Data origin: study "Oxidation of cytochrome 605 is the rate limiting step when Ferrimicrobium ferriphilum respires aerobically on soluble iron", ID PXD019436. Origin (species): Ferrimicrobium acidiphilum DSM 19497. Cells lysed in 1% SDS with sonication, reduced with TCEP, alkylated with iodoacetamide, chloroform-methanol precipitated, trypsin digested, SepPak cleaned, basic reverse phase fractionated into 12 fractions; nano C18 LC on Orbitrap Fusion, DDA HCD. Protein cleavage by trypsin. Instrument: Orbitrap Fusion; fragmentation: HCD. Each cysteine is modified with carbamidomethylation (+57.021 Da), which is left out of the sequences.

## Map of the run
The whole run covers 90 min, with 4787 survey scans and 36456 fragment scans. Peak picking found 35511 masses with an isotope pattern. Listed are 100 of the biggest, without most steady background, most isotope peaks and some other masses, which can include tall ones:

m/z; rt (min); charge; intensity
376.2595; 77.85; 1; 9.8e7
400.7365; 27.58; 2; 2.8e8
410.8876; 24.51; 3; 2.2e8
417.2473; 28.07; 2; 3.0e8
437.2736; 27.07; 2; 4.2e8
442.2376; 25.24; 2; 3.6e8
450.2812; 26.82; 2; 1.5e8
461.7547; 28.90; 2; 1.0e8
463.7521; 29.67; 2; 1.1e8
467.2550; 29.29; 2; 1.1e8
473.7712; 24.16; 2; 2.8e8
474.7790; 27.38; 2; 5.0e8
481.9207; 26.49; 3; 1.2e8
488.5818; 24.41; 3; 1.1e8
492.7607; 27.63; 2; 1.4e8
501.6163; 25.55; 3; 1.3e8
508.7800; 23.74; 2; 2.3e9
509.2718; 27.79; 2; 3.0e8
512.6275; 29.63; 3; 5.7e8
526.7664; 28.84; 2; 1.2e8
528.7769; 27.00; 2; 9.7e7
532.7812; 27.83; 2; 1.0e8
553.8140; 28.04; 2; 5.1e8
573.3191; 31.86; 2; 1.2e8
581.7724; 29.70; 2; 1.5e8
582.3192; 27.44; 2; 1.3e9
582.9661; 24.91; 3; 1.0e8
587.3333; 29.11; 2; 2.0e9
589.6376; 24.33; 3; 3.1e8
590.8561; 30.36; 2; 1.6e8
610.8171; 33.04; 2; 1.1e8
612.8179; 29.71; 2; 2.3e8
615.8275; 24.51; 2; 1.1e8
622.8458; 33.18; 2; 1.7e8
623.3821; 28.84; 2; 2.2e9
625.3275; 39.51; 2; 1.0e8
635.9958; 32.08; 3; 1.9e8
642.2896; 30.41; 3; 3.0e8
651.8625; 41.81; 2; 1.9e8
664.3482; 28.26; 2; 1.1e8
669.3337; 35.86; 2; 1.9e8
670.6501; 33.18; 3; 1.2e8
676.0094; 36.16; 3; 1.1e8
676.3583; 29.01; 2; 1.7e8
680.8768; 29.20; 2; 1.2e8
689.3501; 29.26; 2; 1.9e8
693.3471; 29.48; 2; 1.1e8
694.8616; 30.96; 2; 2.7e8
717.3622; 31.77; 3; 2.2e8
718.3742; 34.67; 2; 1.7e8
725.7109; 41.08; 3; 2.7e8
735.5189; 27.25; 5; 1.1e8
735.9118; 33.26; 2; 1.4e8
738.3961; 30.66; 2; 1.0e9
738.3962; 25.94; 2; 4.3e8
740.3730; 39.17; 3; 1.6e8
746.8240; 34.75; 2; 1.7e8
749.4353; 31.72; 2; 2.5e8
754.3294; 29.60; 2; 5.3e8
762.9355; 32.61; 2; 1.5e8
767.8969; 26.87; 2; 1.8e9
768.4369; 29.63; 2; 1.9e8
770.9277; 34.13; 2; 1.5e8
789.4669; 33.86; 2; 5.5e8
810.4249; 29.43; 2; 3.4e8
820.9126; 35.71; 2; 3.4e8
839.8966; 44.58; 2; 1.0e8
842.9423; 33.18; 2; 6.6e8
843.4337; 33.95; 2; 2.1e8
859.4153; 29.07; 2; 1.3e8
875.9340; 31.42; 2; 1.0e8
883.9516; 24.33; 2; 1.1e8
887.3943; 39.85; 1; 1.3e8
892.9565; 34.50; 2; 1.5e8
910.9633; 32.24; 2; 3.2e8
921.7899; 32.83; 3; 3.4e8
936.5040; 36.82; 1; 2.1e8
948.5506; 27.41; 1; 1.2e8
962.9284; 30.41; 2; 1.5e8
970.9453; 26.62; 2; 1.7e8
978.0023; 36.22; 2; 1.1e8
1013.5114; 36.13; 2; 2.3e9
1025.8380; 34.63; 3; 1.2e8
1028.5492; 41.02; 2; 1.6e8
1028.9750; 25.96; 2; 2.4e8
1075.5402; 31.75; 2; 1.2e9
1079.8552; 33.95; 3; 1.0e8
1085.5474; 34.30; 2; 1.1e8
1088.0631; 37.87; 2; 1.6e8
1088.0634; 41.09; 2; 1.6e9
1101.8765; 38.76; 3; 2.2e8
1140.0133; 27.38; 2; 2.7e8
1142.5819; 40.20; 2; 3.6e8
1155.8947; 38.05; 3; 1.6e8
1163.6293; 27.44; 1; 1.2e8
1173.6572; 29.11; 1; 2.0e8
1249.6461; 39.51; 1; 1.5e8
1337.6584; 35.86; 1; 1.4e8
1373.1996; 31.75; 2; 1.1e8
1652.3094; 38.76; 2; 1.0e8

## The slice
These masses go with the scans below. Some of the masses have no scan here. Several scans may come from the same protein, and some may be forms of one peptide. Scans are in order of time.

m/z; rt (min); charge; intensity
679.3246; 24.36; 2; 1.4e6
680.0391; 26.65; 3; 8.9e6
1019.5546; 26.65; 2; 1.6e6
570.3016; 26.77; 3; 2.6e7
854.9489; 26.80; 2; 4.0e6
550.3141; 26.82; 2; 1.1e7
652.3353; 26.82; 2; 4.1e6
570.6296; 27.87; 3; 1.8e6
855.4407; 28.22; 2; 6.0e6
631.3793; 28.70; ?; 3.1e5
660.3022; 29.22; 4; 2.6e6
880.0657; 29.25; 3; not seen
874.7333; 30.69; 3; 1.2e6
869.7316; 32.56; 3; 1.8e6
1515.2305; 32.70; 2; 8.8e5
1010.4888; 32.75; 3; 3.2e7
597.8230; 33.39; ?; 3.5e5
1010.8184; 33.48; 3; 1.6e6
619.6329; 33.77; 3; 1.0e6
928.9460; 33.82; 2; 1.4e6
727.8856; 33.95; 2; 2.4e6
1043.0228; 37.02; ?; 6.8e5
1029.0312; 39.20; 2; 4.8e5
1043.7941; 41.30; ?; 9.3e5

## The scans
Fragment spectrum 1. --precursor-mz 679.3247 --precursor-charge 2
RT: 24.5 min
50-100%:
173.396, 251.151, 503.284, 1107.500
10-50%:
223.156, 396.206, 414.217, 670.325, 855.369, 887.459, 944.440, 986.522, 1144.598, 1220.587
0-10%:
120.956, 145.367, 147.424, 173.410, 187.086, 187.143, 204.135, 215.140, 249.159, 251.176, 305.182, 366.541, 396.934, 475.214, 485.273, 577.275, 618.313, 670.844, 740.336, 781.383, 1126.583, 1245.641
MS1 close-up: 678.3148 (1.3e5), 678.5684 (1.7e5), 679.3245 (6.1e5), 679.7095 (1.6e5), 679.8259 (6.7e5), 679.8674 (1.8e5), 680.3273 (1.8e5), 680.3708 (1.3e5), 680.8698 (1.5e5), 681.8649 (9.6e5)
Proposed peptide: HLYYYDPTTGK
P(correct): 99%
Close rivals: none in contention
Fragment annotation: y2 (204.135), y3 (305.182), y5 (503.284), y6 (618.313), y7 (781.383), y8 (944.440), y9 (1107.500), y10 (1220.587), b2 (251.151), b3 (414.217), b4 (577.275), b5 (740.336), b6 (855.369), y5-H2O (485.273), b3-H2O (396.206), a2 (223.156), prec-H2O^2 (670.325)

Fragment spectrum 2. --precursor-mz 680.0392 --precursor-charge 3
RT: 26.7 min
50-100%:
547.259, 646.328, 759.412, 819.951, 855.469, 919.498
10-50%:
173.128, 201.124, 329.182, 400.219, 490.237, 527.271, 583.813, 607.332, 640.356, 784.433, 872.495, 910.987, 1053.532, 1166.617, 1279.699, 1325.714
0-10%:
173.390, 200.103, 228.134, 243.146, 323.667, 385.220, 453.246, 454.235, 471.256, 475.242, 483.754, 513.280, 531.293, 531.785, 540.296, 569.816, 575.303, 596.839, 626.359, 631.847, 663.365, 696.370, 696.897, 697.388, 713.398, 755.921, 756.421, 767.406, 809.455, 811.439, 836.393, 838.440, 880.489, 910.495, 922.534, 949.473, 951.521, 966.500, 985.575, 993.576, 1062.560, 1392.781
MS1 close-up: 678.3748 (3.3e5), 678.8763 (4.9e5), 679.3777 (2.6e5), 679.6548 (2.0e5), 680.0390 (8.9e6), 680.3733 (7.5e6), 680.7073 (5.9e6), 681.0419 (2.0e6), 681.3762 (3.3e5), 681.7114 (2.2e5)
Proposed peptide: TVQAAGGKPENILLVGNNSR
P(correct): 99%
Close rivals: none in contention
Fragment annotation: y4 (490.237), y5 (547.259), y6 (646.328), y6^2 (323.667), y7 (759.412), y8 (872.495), y9 (985.575), y12 (1325.714), y12^2 (663.365), y14^2 (755.921), y15^2 (784.433), y16^2 (819.951), y17^2 (855.469), y18^2 (919.498), b2 (201.124), b3 (329.182), b4 (400.219), b5 (471.256), b8 (713.398), b11 (1053.532), b11^2 (527.271), b12 (1166.617), b12^2 (583.813), b13 (1279.699), b13^2 (640.356), b14 (1392.781), b14^2 (696.897), y16-NH3^2 (811.439), y18-H2O^2 (910.495), y18-NH3^2 (910.987), b5-H2O (453.246), b5-NH3 (454.235), b8-NH3 (696.370), b12-NH3^2 (575.303), b13-NH3^2 (631.847), a2 (173.128), int QA (200.103), int VQ (228.134), int GGK (243.146), y14^2 isotope (756.421)

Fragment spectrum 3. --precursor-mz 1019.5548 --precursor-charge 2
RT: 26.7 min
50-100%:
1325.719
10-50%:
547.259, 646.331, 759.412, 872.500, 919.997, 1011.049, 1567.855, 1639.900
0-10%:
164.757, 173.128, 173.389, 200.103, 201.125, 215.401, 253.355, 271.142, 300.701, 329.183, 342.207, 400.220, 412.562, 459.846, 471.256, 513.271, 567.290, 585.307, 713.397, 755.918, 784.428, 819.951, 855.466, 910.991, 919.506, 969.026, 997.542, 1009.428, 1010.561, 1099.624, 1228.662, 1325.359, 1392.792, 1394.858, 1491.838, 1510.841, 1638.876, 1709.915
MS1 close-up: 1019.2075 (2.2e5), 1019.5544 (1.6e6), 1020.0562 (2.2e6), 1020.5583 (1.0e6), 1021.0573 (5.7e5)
Same neutral mass as scan 2, at another charge and at about the same time. Recurring here: scan 2's y7, y8, y12, y14^2, y15^2, y16^2, y17^2 and y18^2.
Proposed peptide: TVQAAGGKPENILLVGNNSR
P(correct): 99%
Close rivals: none in contention
Fragment annotation: y5 (547.259), y6 (646.331), y7 (759.412), y8 (872.500), y10 (1099.624), y11 (1228.662), y12 (1325.719), y14 (1510.841), y14^2 (755.918), y15 (1567.855), y15^2 (784.428), y16 (1638.876), y16^2 (819.951), y17 (1709.915), y17^2 (855.466), y18^2 (919.506), y19^2 (969.026), b2 (201.125), b3 (329.183), b4 (400.220), b5 (471.256), b7 (585.307), b8 (713.397), b14 (1392.792), b15 (1491.838), y18-NH3^2 (910.991), b7-H2O (567.290), a2 (173.128), prec-H2O^2 (1010.561), prec-NH3^2 (1011.049), int QA (200.103), int QAA (271.142)

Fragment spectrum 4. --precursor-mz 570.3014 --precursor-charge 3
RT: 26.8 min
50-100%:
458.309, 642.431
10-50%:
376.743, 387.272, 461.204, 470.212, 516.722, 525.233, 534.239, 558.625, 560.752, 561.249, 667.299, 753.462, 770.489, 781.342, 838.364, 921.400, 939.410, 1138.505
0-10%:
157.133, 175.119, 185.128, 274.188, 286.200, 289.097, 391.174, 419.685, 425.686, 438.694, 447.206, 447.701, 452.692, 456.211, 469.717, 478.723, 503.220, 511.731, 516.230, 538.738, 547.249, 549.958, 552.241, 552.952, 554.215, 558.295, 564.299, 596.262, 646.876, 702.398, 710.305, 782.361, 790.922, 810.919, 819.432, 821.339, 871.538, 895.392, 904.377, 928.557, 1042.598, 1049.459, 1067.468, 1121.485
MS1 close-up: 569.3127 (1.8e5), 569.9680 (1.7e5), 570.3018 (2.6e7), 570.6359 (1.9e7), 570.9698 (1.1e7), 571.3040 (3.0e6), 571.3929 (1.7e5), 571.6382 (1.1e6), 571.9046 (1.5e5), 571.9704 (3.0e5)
Proposed peptide: AGCQHLNGTQALALVR
P(correct): 99%
Close rivals: none in contention
Fragment annotation: y1 (175.119), y2 (274.188), y3 (387.272), y4 (458.309), y5^2 (286.200), y6 (642.431), y7 (770.489), y8 (871.538), y9 (928.557), y10 (1042.598), y12^2 (646.876), y14^2 (790.922), y15^2 (819.432), b3 (289.097), b5 (554.215), b6 (667.299), b7 (781.342), b7^2 (391.174), b8 (838.364), b8^2 (419.685), b9 (939.410), b9^2 (470.212), b10 (1067.468), b10^2 (534.239), b11 (1138.505), y7-NH3 (753.462), y13-NH3^2 (702.398), y15-NH3^2 (810.919), b8-NH3 (821.339), b9-H2O (921.400), b9-H2O^2 (461.204), b10-H2O (1049.459), b10-H2O^2 (525.233), b11-NH3 (1121.485), b11-H2O^2 (560.752), b11-NH3^2 (561.249), prec-H2O^3 (564.299), int AL-CO (157.133), int AL (185.128)

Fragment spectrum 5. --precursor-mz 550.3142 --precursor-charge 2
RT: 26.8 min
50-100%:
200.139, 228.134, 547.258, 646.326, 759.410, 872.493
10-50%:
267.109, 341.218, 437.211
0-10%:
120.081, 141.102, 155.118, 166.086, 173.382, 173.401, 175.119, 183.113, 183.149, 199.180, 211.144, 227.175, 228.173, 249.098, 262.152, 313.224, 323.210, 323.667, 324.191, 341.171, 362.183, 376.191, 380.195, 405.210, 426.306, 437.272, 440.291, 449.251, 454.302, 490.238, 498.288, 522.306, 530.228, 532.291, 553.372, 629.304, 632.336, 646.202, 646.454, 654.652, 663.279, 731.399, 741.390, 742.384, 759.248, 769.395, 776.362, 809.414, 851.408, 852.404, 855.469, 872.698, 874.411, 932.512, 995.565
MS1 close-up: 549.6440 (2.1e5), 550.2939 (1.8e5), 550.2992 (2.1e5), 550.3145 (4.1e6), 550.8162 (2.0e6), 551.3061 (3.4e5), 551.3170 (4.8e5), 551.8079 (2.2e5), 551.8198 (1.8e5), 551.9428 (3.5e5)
Against scan 3, this peptide measures about 938.48 Da lighter. The peaks in common include that scan's y5, y6, y7 and y8. Moved by the same mass: that scan's b14 to 454.302 (b4 here).
Proposed peptide: NILLVGNNSR
P(correct): 99%
Close rivals: none in contention
Fragment annotation: y1 (175.119), y2 (262.152), y3 (376.191), y4 (490.238), y5 (547.258), y6 (646.326), y6^2 (323.667), y7 (759.410), y8 (872.493), b2 (228.134), b3 (341.218), b4 (454.302), b5 (553.372), y5-NH3 (530.228), y6-NH3 (629.304), y7-NH3 (742.384), y8-NH3 (855.469), b3-H2O (323.210), b3-NH3 (324.191), b4-NH3 (437.272), a2 (200.139), a3 (313.224), a4 (426.306), int IL-CO (199.180), int IL (227.175)

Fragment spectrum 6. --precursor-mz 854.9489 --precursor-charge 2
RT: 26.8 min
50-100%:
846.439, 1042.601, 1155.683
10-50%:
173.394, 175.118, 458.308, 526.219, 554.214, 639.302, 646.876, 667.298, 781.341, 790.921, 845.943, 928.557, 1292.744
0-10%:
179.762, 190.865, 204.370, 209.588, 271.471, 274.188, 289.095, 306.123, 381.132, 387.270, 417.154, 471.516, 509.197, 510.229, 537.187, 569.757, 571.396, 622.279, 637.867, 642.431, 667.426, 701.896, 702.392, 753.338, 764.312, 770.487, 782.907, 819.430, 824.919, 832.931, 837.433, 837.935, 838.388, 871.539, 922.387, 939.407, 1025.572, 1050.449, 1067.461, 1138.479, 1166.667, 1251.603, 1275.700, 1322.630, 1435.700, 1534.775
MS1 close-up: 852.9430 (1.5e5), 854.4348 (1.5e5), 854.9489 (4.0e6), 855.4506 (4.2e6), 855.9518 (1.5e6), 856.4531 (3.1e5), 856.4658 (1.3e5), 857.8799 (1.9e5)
The same neutral mass as scan 4, in a different charge state and at about the same time. The peaks in common include that scan's y6, y7, y8, y9, y10, y12^2, y14^2 and y15^2.
Proposed peptide: AGCQHLNGTQALALVR
P(correct): 99%
Close rivals: none in contention
Fragment annotation: y1 (175.118), y2 (274.188), y3 (387.270), y4 (458.308), y5 (571.396), y6 (642.431), y7 (770.487), y8 (871.539), y9 (928.557), y10 (1042.601), y11 (1155.683), y12 (1292.744), y12^2 (646.876), y14^2 (790.921), y15^2 (819.430), b3 (289.095), b4 (417.154), b5 (554.214), b6 (667.298), b7 (781.341), b9 (939.407), b10 (1067.461), b11^2 (569.757), b12 (1251.603), b13 (1322.630), b14 (1435.700), b15 (1534.775), y10-NH3 (1025.572), y12-NH3 (1275.700), y12-H2O^2 (637.867), y13-H2O^2 (701.896), y13-NH3^2 (702.392), b5-NH3 (537.187), b7-NH3 (764.312), b9-NH3 (922.387), b10-NH3 (1050.449), a5 (526.219), a6 (639.302), prec-H2O^2 (845.943), prec-NH3^2 (846.439)

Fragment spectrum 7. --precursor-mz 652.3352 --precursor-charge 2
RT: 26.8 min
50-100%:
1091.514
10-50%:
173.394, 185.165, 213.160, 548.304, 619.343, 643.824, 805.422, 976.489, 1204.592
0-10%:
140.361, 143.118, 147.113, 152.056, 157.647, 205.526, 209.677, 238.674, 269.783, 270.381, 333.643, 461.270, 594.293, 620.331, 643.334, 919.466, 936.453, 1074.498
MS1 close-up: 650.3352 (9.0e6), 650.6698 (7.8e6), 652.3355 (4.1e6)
Proposed peptide: VLDGNWASSQVK
P(correct): 99%
Close rivals: none in contention
Fragment annotation: y1 (147.113), y4 (461.270), y5 (548.304), y6 (619.343), y7 (805.422), y8 (919.466), y9 (976.489), y10 (1091.514), y11 (1204.592), b2 (213.160), y10-NH3 (1074.498), y11-NH3^2 (594.293), a2 (185.165), prec-H2O^2 (643.334), prec-NH3^2 (643.824)

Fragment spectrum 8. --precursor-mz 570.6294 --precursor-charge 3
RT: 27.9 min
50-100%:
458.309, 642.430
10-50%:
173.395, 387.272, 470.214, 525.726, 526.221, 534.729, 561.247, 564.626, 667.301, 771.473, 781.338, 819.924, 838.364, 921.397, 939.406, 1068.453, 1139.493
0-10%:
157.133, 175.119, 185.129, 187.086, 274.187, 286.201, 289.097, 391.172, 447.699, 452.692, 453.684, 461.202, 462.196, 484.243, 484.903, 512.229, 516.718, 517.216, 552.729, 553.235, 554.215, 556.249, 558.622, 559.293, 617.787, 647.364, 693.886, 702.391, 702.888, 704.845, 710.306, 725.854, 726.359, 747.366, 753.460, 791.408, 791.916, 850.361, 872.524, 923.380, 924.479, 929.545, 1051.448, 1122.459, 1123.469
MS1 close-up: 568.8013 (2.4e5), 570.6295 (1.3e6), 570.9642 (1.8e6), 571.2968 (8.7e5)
Relative to scan 6, the neutral mass is about 0.98 Da heavier. The peaks in common include scan 6's b6, b7, b9, y1, y2, y3, y4 and y6. Moved by the same mass, divided by the ion's charge: scan 6's b10 to 1068.453, y7 to 771.473, y8 to 872.524, y9 to 929.545, y12^2 to 647.364.
Proposed peptide: AGCQHLNGTQ[Deamidated]ALALVR
P(correct): 99%
Close rivals: none in contention
Fragment annotation: y1 (175.119), y2 (274.187), y3 (387.272), y4 (458.309), y5^2 (286.201), y6 (642.430), y7 (771.473), y8 (872.524), y9 (929.545), y12^2 (647.364), y14^2 (791.408), y15^2 (819.924), b3 (289.097), b5 (554.215), b6 (667.301), b7 (781.338), b7^2 (391.172), b8 (838.364), b9 (939.406), b9^2 (470.214), b10 (1068.453), b10^2 (534.729), b11 (1139.493), y13-H2O^2 (702.391), y13-NH3^2 (702.888), b9-H2O (921.397), b9-H2O^2 (461.202), b10-H2O^2 (525.726), b10-NH3^2 (526.221), b11-NH3 (1122.459), b11-H2O^2 (561.247), b12-H2O^2 (617.787), prec-H2O^3 (564.626), int AL-CO (157.133), int AL (185.129), y14^2 isotope (791.916), b11-NH3 isotope (1123.469)

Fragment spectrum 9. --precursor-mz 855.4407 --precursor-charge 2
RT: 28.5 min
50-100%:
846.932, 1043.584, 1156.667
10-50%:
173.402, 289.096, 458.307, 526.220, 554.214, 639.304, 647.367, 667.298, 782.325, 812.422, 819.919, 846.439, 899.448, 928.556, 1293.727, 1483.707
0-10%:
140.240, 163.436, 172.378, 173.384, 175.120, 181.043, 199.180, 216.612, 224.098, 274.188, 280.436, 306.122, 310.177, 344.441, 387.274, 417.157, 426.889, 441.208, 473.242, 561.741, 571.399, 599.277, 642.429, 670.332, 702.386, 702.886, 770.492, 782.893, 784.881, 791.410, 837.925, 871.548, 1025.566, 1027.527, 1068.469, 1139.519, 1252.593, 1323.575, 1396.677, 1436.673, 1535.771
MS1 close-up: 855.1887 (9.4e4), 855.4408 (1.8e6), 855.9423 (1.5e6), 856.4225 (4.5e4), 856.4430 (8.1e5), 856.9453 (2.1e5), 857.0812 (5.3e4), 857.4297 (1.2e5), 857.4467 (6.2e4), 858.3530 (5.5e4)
The same neutral mass as scan 8, at another charge. A modification may sit on another residue here, which would move the fragments between the two sites. Recurring here: that scan's y1, y2, y3, y4, y6, y12^2, y14^2 and y15^2.
Proposed peptide: AGCQHLN[Deamidated]GTQALALVR
P(correct): 99%
Close rivals: none in contention
Fragment annotation: y1 (175.120), y2 (274.188), y3 (387.274), y4 (458.307), y5 (571.399), y6 (642.429), y7 (770.492), y8 (871.548), y9 (928.556), y10 (1043.584), y11 (1156.667), y12 (1293.727), y12^2 (647.367), y14^2 (791.410), y15^2 (819.919), b3 (289.096), b4 (417.157), b5 (554.214), b6 (667.298), b7 (782.325), b10 (1068.469), b12 (1252.593), b14 (1436.673), b15 (1535.771), y10-H2O (1025.566), y13-H2O^2 (702.386), y13-NH3^2 (702.886), y14-NH3^2 (782.893), b10-NH3^2 (526.220), b11-NH3^2 (561.741), a6 (639.304), prec-H2O^2 (846.439), prec-NH3^2 (846.932)

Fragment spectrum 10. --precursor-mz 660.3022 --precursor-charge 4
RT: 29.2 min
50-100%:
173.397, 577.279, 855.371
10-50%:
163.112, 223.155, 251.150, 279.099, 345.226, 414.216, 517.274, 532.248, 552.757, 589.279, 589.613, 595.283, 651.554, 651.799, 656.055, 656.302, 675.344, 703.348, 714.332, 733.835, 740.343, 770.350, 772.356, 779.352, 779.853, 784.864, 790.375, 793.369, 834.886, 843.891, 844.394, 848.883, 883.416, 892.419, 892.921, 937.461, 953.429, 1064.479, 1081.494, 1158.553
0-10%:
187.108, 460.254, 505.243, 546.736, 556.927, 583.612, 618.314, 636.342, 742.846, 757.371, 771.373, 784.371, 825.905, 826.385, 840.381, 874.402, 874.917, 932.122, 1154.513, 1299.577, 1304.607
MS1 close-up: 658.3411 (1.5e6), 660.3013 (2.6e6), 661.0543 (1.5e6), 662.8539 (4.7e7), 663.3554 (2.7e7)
Relative to scan 1, the neutral mass is about 1280.54 Da heavier. Recurring here: that scan's b2, b3, b4, b5 and b6.
Proposed peptide: HLYYYDPTTGKW[Dioxidation]QYDGTGDLGR
P(correct): 90%
Close rivals: none in contention
Fragment annotation: y3 (345.226), y4 (460.254), y5 (517.274), y7 (675.344), y8 (790.375), y9 (953.429), y10 (1081.494), y11 (1299.577), y12^2 (714.332), y13^2 (742.846), y14^2 (793.369), y15^2 (843.891), y16^2 (892.419), y16^3 (595.283), b2 (251.150), b3 (414.216), b4 (577.279), b5 (740.343), b6 (855.371), b9 (1154.513), b12^2 (779.352), y8-H2O (772.356), y10-NH3 (1064.479), y10-H2O^2 (532.248), y13-H2O^2 (733.835), y14-H2O^2 (784.371), y14-NH3^2 (784.864), y16-H2O^2 (883.416), b12-H2O^2 (770.350), a2 (223.155), prec-NH3^4 (656.055), int YD (279.099), int TGKW[Dioxidation] (505.243), int PTTGKW[Dioxidation] (703.348), prec-NH3^4 isotope (656.302), b12^2 isotope (779.853), y15^2 isotope (844.394), y16^2 isotope (892.921)

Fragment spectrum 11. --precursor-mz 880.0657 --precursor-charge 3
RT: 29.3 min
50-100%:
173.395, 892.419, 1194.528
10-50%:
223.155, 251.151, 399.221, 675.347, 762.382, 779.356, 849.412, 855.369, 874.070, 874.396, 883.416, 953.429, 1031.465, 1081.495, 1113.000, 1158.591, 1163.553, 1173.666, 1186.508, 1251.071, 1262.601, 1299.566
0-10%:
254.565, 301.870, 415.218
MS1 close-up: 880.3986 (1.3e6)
Proposed peptide: HLYYYDPTTGKW[Dioxidation]QYDGTGDLGR
P(correct): 40%
Close rivals: anything else (60%)
Fragment annotation: y7 (675.347), y9 (953.429), y10 (1081.495), y11 (1299.566), y16^2 (892.419), y18^2 (1031.465), y19^2 (1113.000), y20^2 (1194.528), y21^2 (1251.071), b2 (251.151), b6 (855.369), b12^2 (779.356), y16-H2O^2 (883.416), a2 (223.155), prec-H2O^3 (874.070), prec-NH3^3 (874.396)

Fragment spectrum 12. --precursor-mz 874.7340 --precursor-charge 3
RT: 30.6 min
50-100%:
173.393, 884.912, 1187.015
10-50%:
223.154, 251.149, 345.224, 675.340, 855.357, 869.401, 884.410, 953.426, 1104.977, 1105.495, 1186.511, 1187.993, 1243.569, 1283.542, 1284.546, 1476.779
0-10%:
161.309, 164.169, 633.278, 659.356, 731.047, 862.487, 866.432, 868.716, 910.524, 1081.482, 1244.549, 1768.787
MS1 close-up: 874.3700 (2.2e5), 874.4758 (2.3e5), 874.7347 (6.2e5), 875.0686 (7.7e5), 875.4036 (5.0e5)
Proposed peptide: HLYYYDPTTGKW[Oxidation]QYDGTGDLGR
P(correct): 40%
Close rivals: anything else (60%)
Fragment annotation: y3 (345.224), y7 (675.340), y9 (953.426), y10 (1081.482), y11 (1283.542), y16^2 (884.410), y19^2 (1104.977), y20^2 (1186.511), b2 (251.149), b6 (855.357), y11-H2O^2 (633.278), b20-H2O^2 (1187.015), a2 (223.154), prec-H2O^3 (868.716), y16^2 isotope (884.912), y11 isotope (1284.546)

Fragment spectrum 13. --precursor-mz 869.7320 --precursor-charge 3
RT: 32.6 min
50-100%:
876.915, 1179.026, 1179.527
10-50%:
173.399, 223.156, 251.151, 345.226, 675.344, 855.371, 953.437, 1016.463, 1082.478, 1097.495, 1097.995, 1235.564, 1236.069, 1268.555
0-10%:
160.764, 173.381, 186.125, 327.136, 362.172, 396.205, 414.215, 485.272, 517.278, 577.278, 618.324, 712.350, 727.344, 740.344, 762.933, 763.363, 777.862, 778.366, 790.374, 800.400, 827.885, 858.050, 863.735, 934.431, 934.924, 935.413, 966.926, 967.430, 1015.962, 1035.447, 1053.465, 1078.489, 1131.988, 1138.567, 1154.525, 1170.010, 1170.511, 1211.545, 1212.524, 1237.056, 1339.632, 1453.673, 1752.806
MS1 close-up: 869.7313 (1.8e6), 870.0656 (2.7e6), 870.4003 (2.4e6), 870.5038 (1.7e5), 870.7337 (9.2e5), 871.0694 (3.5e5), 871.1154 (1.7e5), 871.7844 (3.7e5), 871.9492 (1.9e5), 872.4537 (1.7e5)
Compared with scan 10, the neutral mass is about 31.01 Da lighter. Shared peaks include that scan's b5, b6, b9, y3, y5, y7, y8 and y9. Shifted by that mass, divided by the ion's charge: that scan's y11 to 1268.555, y13^2 to 727.344, y14^2 to 777.862, y16^2 to 876.915.
Proposed peptide: HLYYYDPTTGKWQ[Deamidated]YDGTGDLGR
P(correct): 99%
Close rivals: none in contention
Fragment annotation: y3 (345.226), y5 (517.278), y6 (618.324), y7 (675.344), y8 (790.374), y9 (953.437), y10 (1082.478), y11 (1268.555), y13 (1453.673), y13^2 (727.344), y14^2 (777.862), y16 (1752.806), y16^2 (876.915), y17^2 (934.431), y18^2 (1015.962), y19^2 (1097.495), y20^2 (1179.026), y21^2 (1235.564), b2 (251.151), b3 (414.215), b4 (577.278), b5 (740.344), b6 (855.371), b8 (1053.465), b9 (1154.525), b10 (1211.545), b11 (1339.632), b12^2 (763.363), b13^2 (827.885), b15^2 (966.926), b19^2 (1131.988), y20-H2O^2 (1170.010), y20-NH3^2 (1170.511), b3-H2O (396.205), b20-H2O^2 (1179.527), a2 (223.156), a5 (712.350), prec-H2O^3 (863.735), int GK (186.125), int YY (327.136), int PTTGK (485.272), y14^2 isotope (778.366), y17^2 isotope (934.924), b15^2 isotope (967.430), y18^2 isotope (1016.463), y19^2 isotope (1097.995), y21^2 isotope (1236.069)

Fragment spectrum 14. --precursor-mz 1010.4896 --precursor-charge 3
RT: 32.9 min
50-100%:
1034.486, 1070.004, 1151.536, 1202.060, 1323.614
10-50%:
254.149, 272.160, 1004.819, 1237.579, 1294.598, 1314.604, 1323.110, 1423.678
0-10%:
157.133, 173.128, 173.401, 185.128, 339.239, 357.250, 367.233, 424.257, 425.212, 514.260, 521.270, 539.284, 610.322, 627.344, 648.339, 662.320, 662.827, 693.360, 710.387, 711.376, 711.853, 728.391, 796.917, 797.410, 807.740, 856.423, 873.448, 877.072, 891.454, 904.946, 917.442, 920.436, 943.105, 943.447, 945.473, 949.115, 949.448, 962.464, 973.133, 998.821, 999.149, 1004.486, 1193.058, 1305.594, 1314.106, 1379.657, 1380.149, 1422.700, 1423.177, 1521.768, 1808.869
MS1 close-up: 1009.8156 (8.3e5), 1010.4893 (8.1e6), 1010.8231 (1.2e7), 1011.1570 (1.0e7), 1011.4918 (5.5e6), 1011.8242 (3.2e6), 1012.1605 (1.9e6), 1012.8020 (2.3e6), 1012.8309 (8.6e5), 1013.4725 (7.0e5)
Proposed peptide: IASIGNATYAGSDSEAVVSYRPGDLAMGEK
P(correct): 99%
Close rivals: none in contention
Fragment annotation: y6 (648.339), y9 (917.442), y12 (1323.614), y12^2 (662.320), y13 (1422.700), y13^2 (711.853), y14 (1521.768), y15^2 (796.917), y17 (1808.869), y17^2 (904.946), y18^2 (962.464), y20^2 (1034.486), y21^2 (1070.004), y22^2 (1151.536), y23^2 (1202.060), y24^2 (1237.579), y25^2 (1294.598), y26^2 (1323.110), y27^2 (1379.657), y28^2 (1423.177), y28^3 (949.115), b2 (185.128), b3 (272.160), b7 (627.344), b8 (728.391), b9 (891.454), y23-H2O^2 (1193.058), y26-H2O^2 (1314.106), y26-NH3^2 (1314.604), b3-H2O (254.149), b4-H2O (367.233), b5-H2O (424.257), b6-NH3 (539.284), b7-NH3 (610.322), b8-H2O (710.387), b8-NH3 (711.376), b9-H2O (873.448), b10-NH3 (945.473), a2 (157.133), prec-H2O^3 (1004.486), prec-NH3^3 (1004.819), y12^2 isotope (662.827), y28^3 isotope (949.448), y27^2 isotope (1380.149), y28^2 isotope (1423.678)

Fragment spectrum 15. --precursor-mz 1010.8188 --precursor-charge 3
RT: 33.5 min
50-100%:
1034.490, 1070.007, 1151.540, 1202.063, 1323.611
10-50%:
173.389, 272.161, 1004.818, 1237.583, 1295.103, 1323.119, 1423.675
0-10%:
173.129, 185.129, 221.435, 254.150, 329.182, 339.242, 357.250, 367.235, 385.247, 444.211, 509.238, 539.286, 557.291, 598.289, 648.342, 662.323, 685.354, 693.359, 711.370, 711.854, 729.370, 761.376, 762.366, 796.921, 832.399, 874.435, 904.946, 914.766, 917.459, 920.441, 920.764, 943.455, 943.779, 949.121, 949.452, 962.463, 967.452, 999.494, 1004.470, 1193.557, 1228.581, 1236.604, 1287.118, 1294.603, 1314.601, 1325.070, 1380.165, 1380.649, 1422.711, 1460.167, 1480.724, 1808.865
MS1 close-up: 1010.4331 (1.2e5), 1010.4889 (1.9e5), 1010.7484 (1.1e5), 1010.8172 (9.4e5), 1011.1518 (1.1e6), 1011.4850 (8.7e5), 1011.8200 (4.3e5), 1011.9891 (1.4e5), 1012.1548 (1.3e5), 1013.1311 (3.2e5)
Against scan 14, this peptide measures about 0.99 Da heavier. Shared peaks include scan 14's y17, y17^2, y18^2, y20^2, y21^2, y22^2, y23^2 and y24^2. Moved by the same mass, divided by the ion's charge: scan 14's b8 to 729.370, y25^2 to 1295.103, y27^2 to 1380.165, y28^2 to 1423.675.
Proposed peptide: IASIGN[Deamidated]ATYAGSDSEAVVSYRPGDLAMGEK
P(correct): 98%
Close rivals: none in contention
Fragment annotation: y6 (648.342), y11 (1236.604), y12^2 (662.323), y13 (1422.711), y13^2 (711.854), y15^2 (796.921), y17 (1808.865), y17^2 (904.946), y18^2 (962.463), y20^2 (1034.490), y21^2 (1070.007), y22^2 (1151.540), y23^2 (1202.063), y24^2 (1237.583), y25^2 (1295.103), y27^2 (1380.165), y27^3 (920.441), y28^2 (1423.675), b2 (185.129), b3 (272.161), b4 (385.247), b6 (557.291), b8 (729.370), y23-NH3^2 (1193.557), y24-H2O^2 (1228.581), y26-H2O^2 (1314.601), b3-H2O (254.150), b4-H2O (367.235), b6-H2O (539.286), b8-H2O (711.370), b9-H2O (874.435), a4 (357.250), prec-H2O^3 (1004.818), int ASIG (329.182)

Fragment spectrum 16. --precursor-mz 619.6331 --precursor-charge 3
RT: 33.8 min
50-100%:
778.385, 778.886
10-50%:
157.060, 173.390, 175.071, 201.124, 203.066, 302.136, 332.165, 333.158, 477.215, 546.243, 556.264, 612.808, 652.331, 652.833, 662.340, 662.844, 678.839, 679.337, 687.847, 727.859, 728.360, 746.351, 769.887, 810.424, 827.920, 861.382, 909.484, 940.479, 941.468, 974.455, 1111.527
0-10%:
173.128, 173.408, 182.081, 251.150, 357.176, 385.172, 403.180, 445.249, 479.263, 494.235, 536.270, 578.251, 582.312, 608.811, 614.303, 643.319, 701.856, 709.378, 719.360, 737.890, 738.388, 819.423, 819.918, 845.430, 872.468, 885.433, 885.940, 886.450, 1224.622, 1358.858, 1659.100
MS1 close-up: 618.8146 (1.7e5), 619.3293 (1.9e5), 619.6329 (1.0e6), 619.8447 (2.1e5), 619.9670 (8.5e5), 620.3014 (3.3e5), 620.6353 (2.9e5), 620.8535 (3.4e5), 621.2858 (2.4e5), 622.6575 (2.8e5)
Proposed peptide: SDVTMVLHLDPATHSAY
P(correct): 99%
Close rivals: none in contention
Fragment annotation: y1 (182.081), y4 (477.215), y5 (578.251), y7 (746.351), y8 (861.382), y9 (974.455), y10^2 (556.264), y11 (1224.622), y11^2 (612.808), y12^2 (662.340), y13^2 (727.859), y14^2 (778.385), y15^2 (827.920), y16^2 (885.433), b2 (203.066), b3 (302.136), b4 (403.180), b10 (1111.527), b4-H2O (385.172), b7-H2O (728.360), a2 (175.071), int VT-CO (173.128), int VT (201.124), int LH (251.150), int VTM (332.165), int TMVL (445.249), int LHLD (479.263), int PATHS (494.235), y12^2 isotope (662.844), y14^2 isotope (778.886), y16^2 isotope (885.940)

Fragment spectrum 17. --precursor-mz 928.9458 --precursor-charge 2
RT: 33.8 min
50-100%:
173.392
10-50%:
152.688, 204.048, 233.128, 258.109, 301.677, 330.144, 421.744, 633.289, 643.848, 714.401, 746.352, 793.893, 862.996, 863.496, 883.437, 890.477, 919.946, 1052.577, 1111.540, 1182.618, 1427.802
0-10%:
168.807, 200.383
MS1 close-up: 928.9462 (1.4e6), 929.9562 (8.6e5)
Proposed peptide: SDVTMVLHLDPATHSAY
P(correct): 60%
Close rivals: anything else (40%)
Fragment annotation: y7 (746.352), b6 (633.289), b8 (883.437), b10 (1111.540), b15-H2O^2 (793.893), prec-H2O^2 (919.946)

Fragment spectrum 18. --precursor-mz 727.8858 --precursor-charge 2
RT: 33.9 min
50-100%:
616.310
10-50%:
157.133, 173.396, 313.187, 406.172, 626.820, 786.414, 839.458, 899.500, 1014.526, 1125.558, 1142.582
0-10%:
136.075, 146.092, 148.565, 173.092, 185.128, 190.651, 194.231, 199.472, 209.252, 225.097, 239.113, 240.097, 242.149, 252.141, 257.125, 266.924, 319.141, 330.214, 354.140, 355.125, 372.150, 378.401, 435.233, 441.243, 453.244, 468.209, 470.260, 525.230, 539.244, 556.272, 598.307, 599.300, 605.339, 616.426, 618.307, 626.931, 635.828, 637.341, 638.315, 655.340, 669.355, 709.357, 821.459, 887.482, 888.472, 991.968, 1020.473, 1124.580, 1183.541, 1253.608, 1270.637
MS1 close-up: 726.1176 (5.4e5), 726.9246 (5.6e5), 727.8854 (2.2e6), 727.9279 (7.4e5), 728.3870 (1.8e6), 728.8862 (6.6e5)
Proposed peptide: AIQQDLGIPISHY
P(correct): 99%
Close rivals: none in contention
Fragment annotation: y2 (319.141), y3 (406.172), y5 (616.310), y7 (786.414), y8 (899.500), y9 (1014.526), y10 (1142.582), y11 (1270.637), y11^2 (635.828), b2 (185.128), b3 (313.187), b4 (441.243), b5 (556.272), b6 (669.355), b8 (839.458), b12^2 (637.341), y10-H2O (1124.580), y10-NH3 (1125.558), y11-NH3 (1253.608), y11-H2O^2 (626.820), b5-NH3 (539.244), b7-NH3 (709.357), b8-H2O (821.459), a2 (157.133), int SH (225.097), int IQ (242.149), int QQ (257.125), int QQD (372.150), int PISH (435.233), imm. Y (136.075)

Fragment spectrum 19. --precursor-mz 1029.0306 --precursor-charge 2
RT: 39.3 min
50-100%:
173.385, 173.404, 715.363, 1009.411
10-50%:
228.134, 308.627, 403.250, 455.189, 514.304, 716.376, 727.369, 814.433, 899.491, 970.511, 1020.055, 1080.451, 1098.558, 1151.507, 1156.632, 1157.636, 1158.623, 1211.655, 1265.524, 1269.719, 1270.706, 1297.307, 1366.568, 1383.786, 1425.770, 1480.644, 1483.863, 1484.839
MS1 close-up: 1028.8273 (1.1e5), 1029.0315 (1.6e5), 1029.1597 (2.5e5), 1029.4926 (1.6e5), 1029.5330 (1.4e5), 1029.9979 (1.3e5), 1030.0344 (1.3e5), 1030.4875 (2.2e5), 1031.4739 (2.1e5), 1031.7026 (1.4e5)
Proposed peptide: LNAEGFDVIQGVVPDDLQK
P(correct): 90%
Close rivals: none in contention
Fragment annotation: y6 (715.363), y7 (814.433), y9 (970.511), y10 (1098.558), y11 (1211.655), y13 (1425.770), b2 (228.134)

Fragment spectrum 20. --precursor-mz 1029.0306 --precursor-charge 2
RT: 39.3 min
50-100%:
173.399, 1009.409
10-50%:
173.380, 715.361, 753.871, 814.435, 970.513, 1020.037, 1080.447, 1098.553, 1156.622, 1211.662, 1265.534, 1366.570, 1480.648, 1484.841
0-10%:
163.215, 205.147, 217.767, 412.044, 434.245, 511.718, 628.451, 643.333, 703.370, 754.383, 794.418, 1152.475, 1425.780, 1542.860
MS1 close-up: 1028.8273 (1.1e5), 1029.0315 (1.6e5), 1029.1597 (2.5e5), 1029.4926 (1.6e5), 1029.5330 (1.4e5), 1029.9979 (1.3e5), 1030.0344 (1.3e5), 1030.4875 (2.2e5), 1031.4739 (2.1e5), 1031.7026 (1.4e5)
Same precursor as scan 19 and at about the same time. Recurring here: that scan's y6, y7, y9, y11 and y13.
Proposed peptide: LNAEGFDVIQGVVPDDLQK
P(correct): 90%
Close rivals: none in contention
Fragment annotation: y6 (715.361), y7 (814.435), y9 (970.513), y11 (1211.662), y13 (1425.780), prec-H2O^2 (1020.037)

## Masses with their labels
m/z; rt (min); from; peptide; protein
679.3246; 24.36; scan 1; HLYYYDPTTGK; yvhJ
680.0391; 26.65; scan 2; TVQAAGGKPENILLVGNNSR; yvhJ
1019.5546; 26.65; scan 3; TVQAAGGKPENILLVGNNSR; yvhJ
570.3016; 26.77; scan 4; AGCQHLNGTQALALVR; yvhJ
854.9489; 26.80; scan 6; AGCQHLNGTQALALVR; yvhJ
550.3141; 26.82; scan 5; NILLVGNNSR; yvhJ
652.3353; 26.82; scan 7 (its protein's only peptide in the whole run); VLDGNWASSQVK; folD (rests on one peptide)
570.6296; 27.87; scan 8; AGCQHLNGTQ[Deamidated]ALALVR; yvhJ
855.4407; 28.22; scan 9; AGCQHLN[Deamidated]GTQALALVR; yvhJ
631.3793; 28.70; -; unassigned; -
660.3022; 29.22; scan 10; HLYYYDPTTGKW[Dioxidation]QYDGTGDLGR; yvhJ
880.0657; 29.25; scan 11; HLYYYDPTTGKW[Dioxidation]QYDGTGDLGR (only a guess); yvhJ, if the peptide is right
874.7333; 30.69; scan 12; HLYYYDPTTGKW[Oxidation]QYDGTGDLGR (only a guess); yvhJ, if the peptide is right
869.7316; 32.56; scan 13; HLYYYDPTTGKWQ[Deamidated]YDGTGDLGR; yvhJ
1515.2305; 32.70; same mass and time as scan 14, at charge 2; IASIGNATYAGSDSEAVVSYRPGDLAMGEK; yvhJ
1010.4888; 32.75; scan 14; IASIGNATYAGSDSEAVVSYRPGDLAMGEK; yvhJ
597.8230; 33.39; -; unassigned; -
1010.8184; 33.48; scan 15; IASIGN[Deamidated]ATYAGSDSEAVVSYRPGDLAMGEK; yvhJ
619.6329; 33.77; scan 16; SDVTMVLHLDPATHSAY; yvhJ
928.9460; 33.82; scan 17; SDVTMVLHLDPATHSAY (uncertain); yvhJ, if the peptide is right
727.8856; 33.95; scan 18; AIQQDLGIPISHY; yvhJ
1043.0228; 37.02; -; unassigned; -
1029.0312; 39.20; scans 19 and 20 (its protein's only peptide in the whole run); LNAEGFDVIQGVVPDDLQK; mshA5 (rests on one peptide)
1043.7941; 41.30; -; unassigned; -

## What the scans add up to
- Scans 1, 2, 3, 4, 5, 6, 8, 9, 10, 13, 14, 15, 16 and 18: 8 peptides of Putative transcriptional regulator YvhJ (yvhJ, A0A0D8FXJ1). These scans cover residues 59-78, 106-122, 168-180, 218-233, 236-257 and 408-437 of its 530 residues. Scans 11, 12 and 17 may belong here too.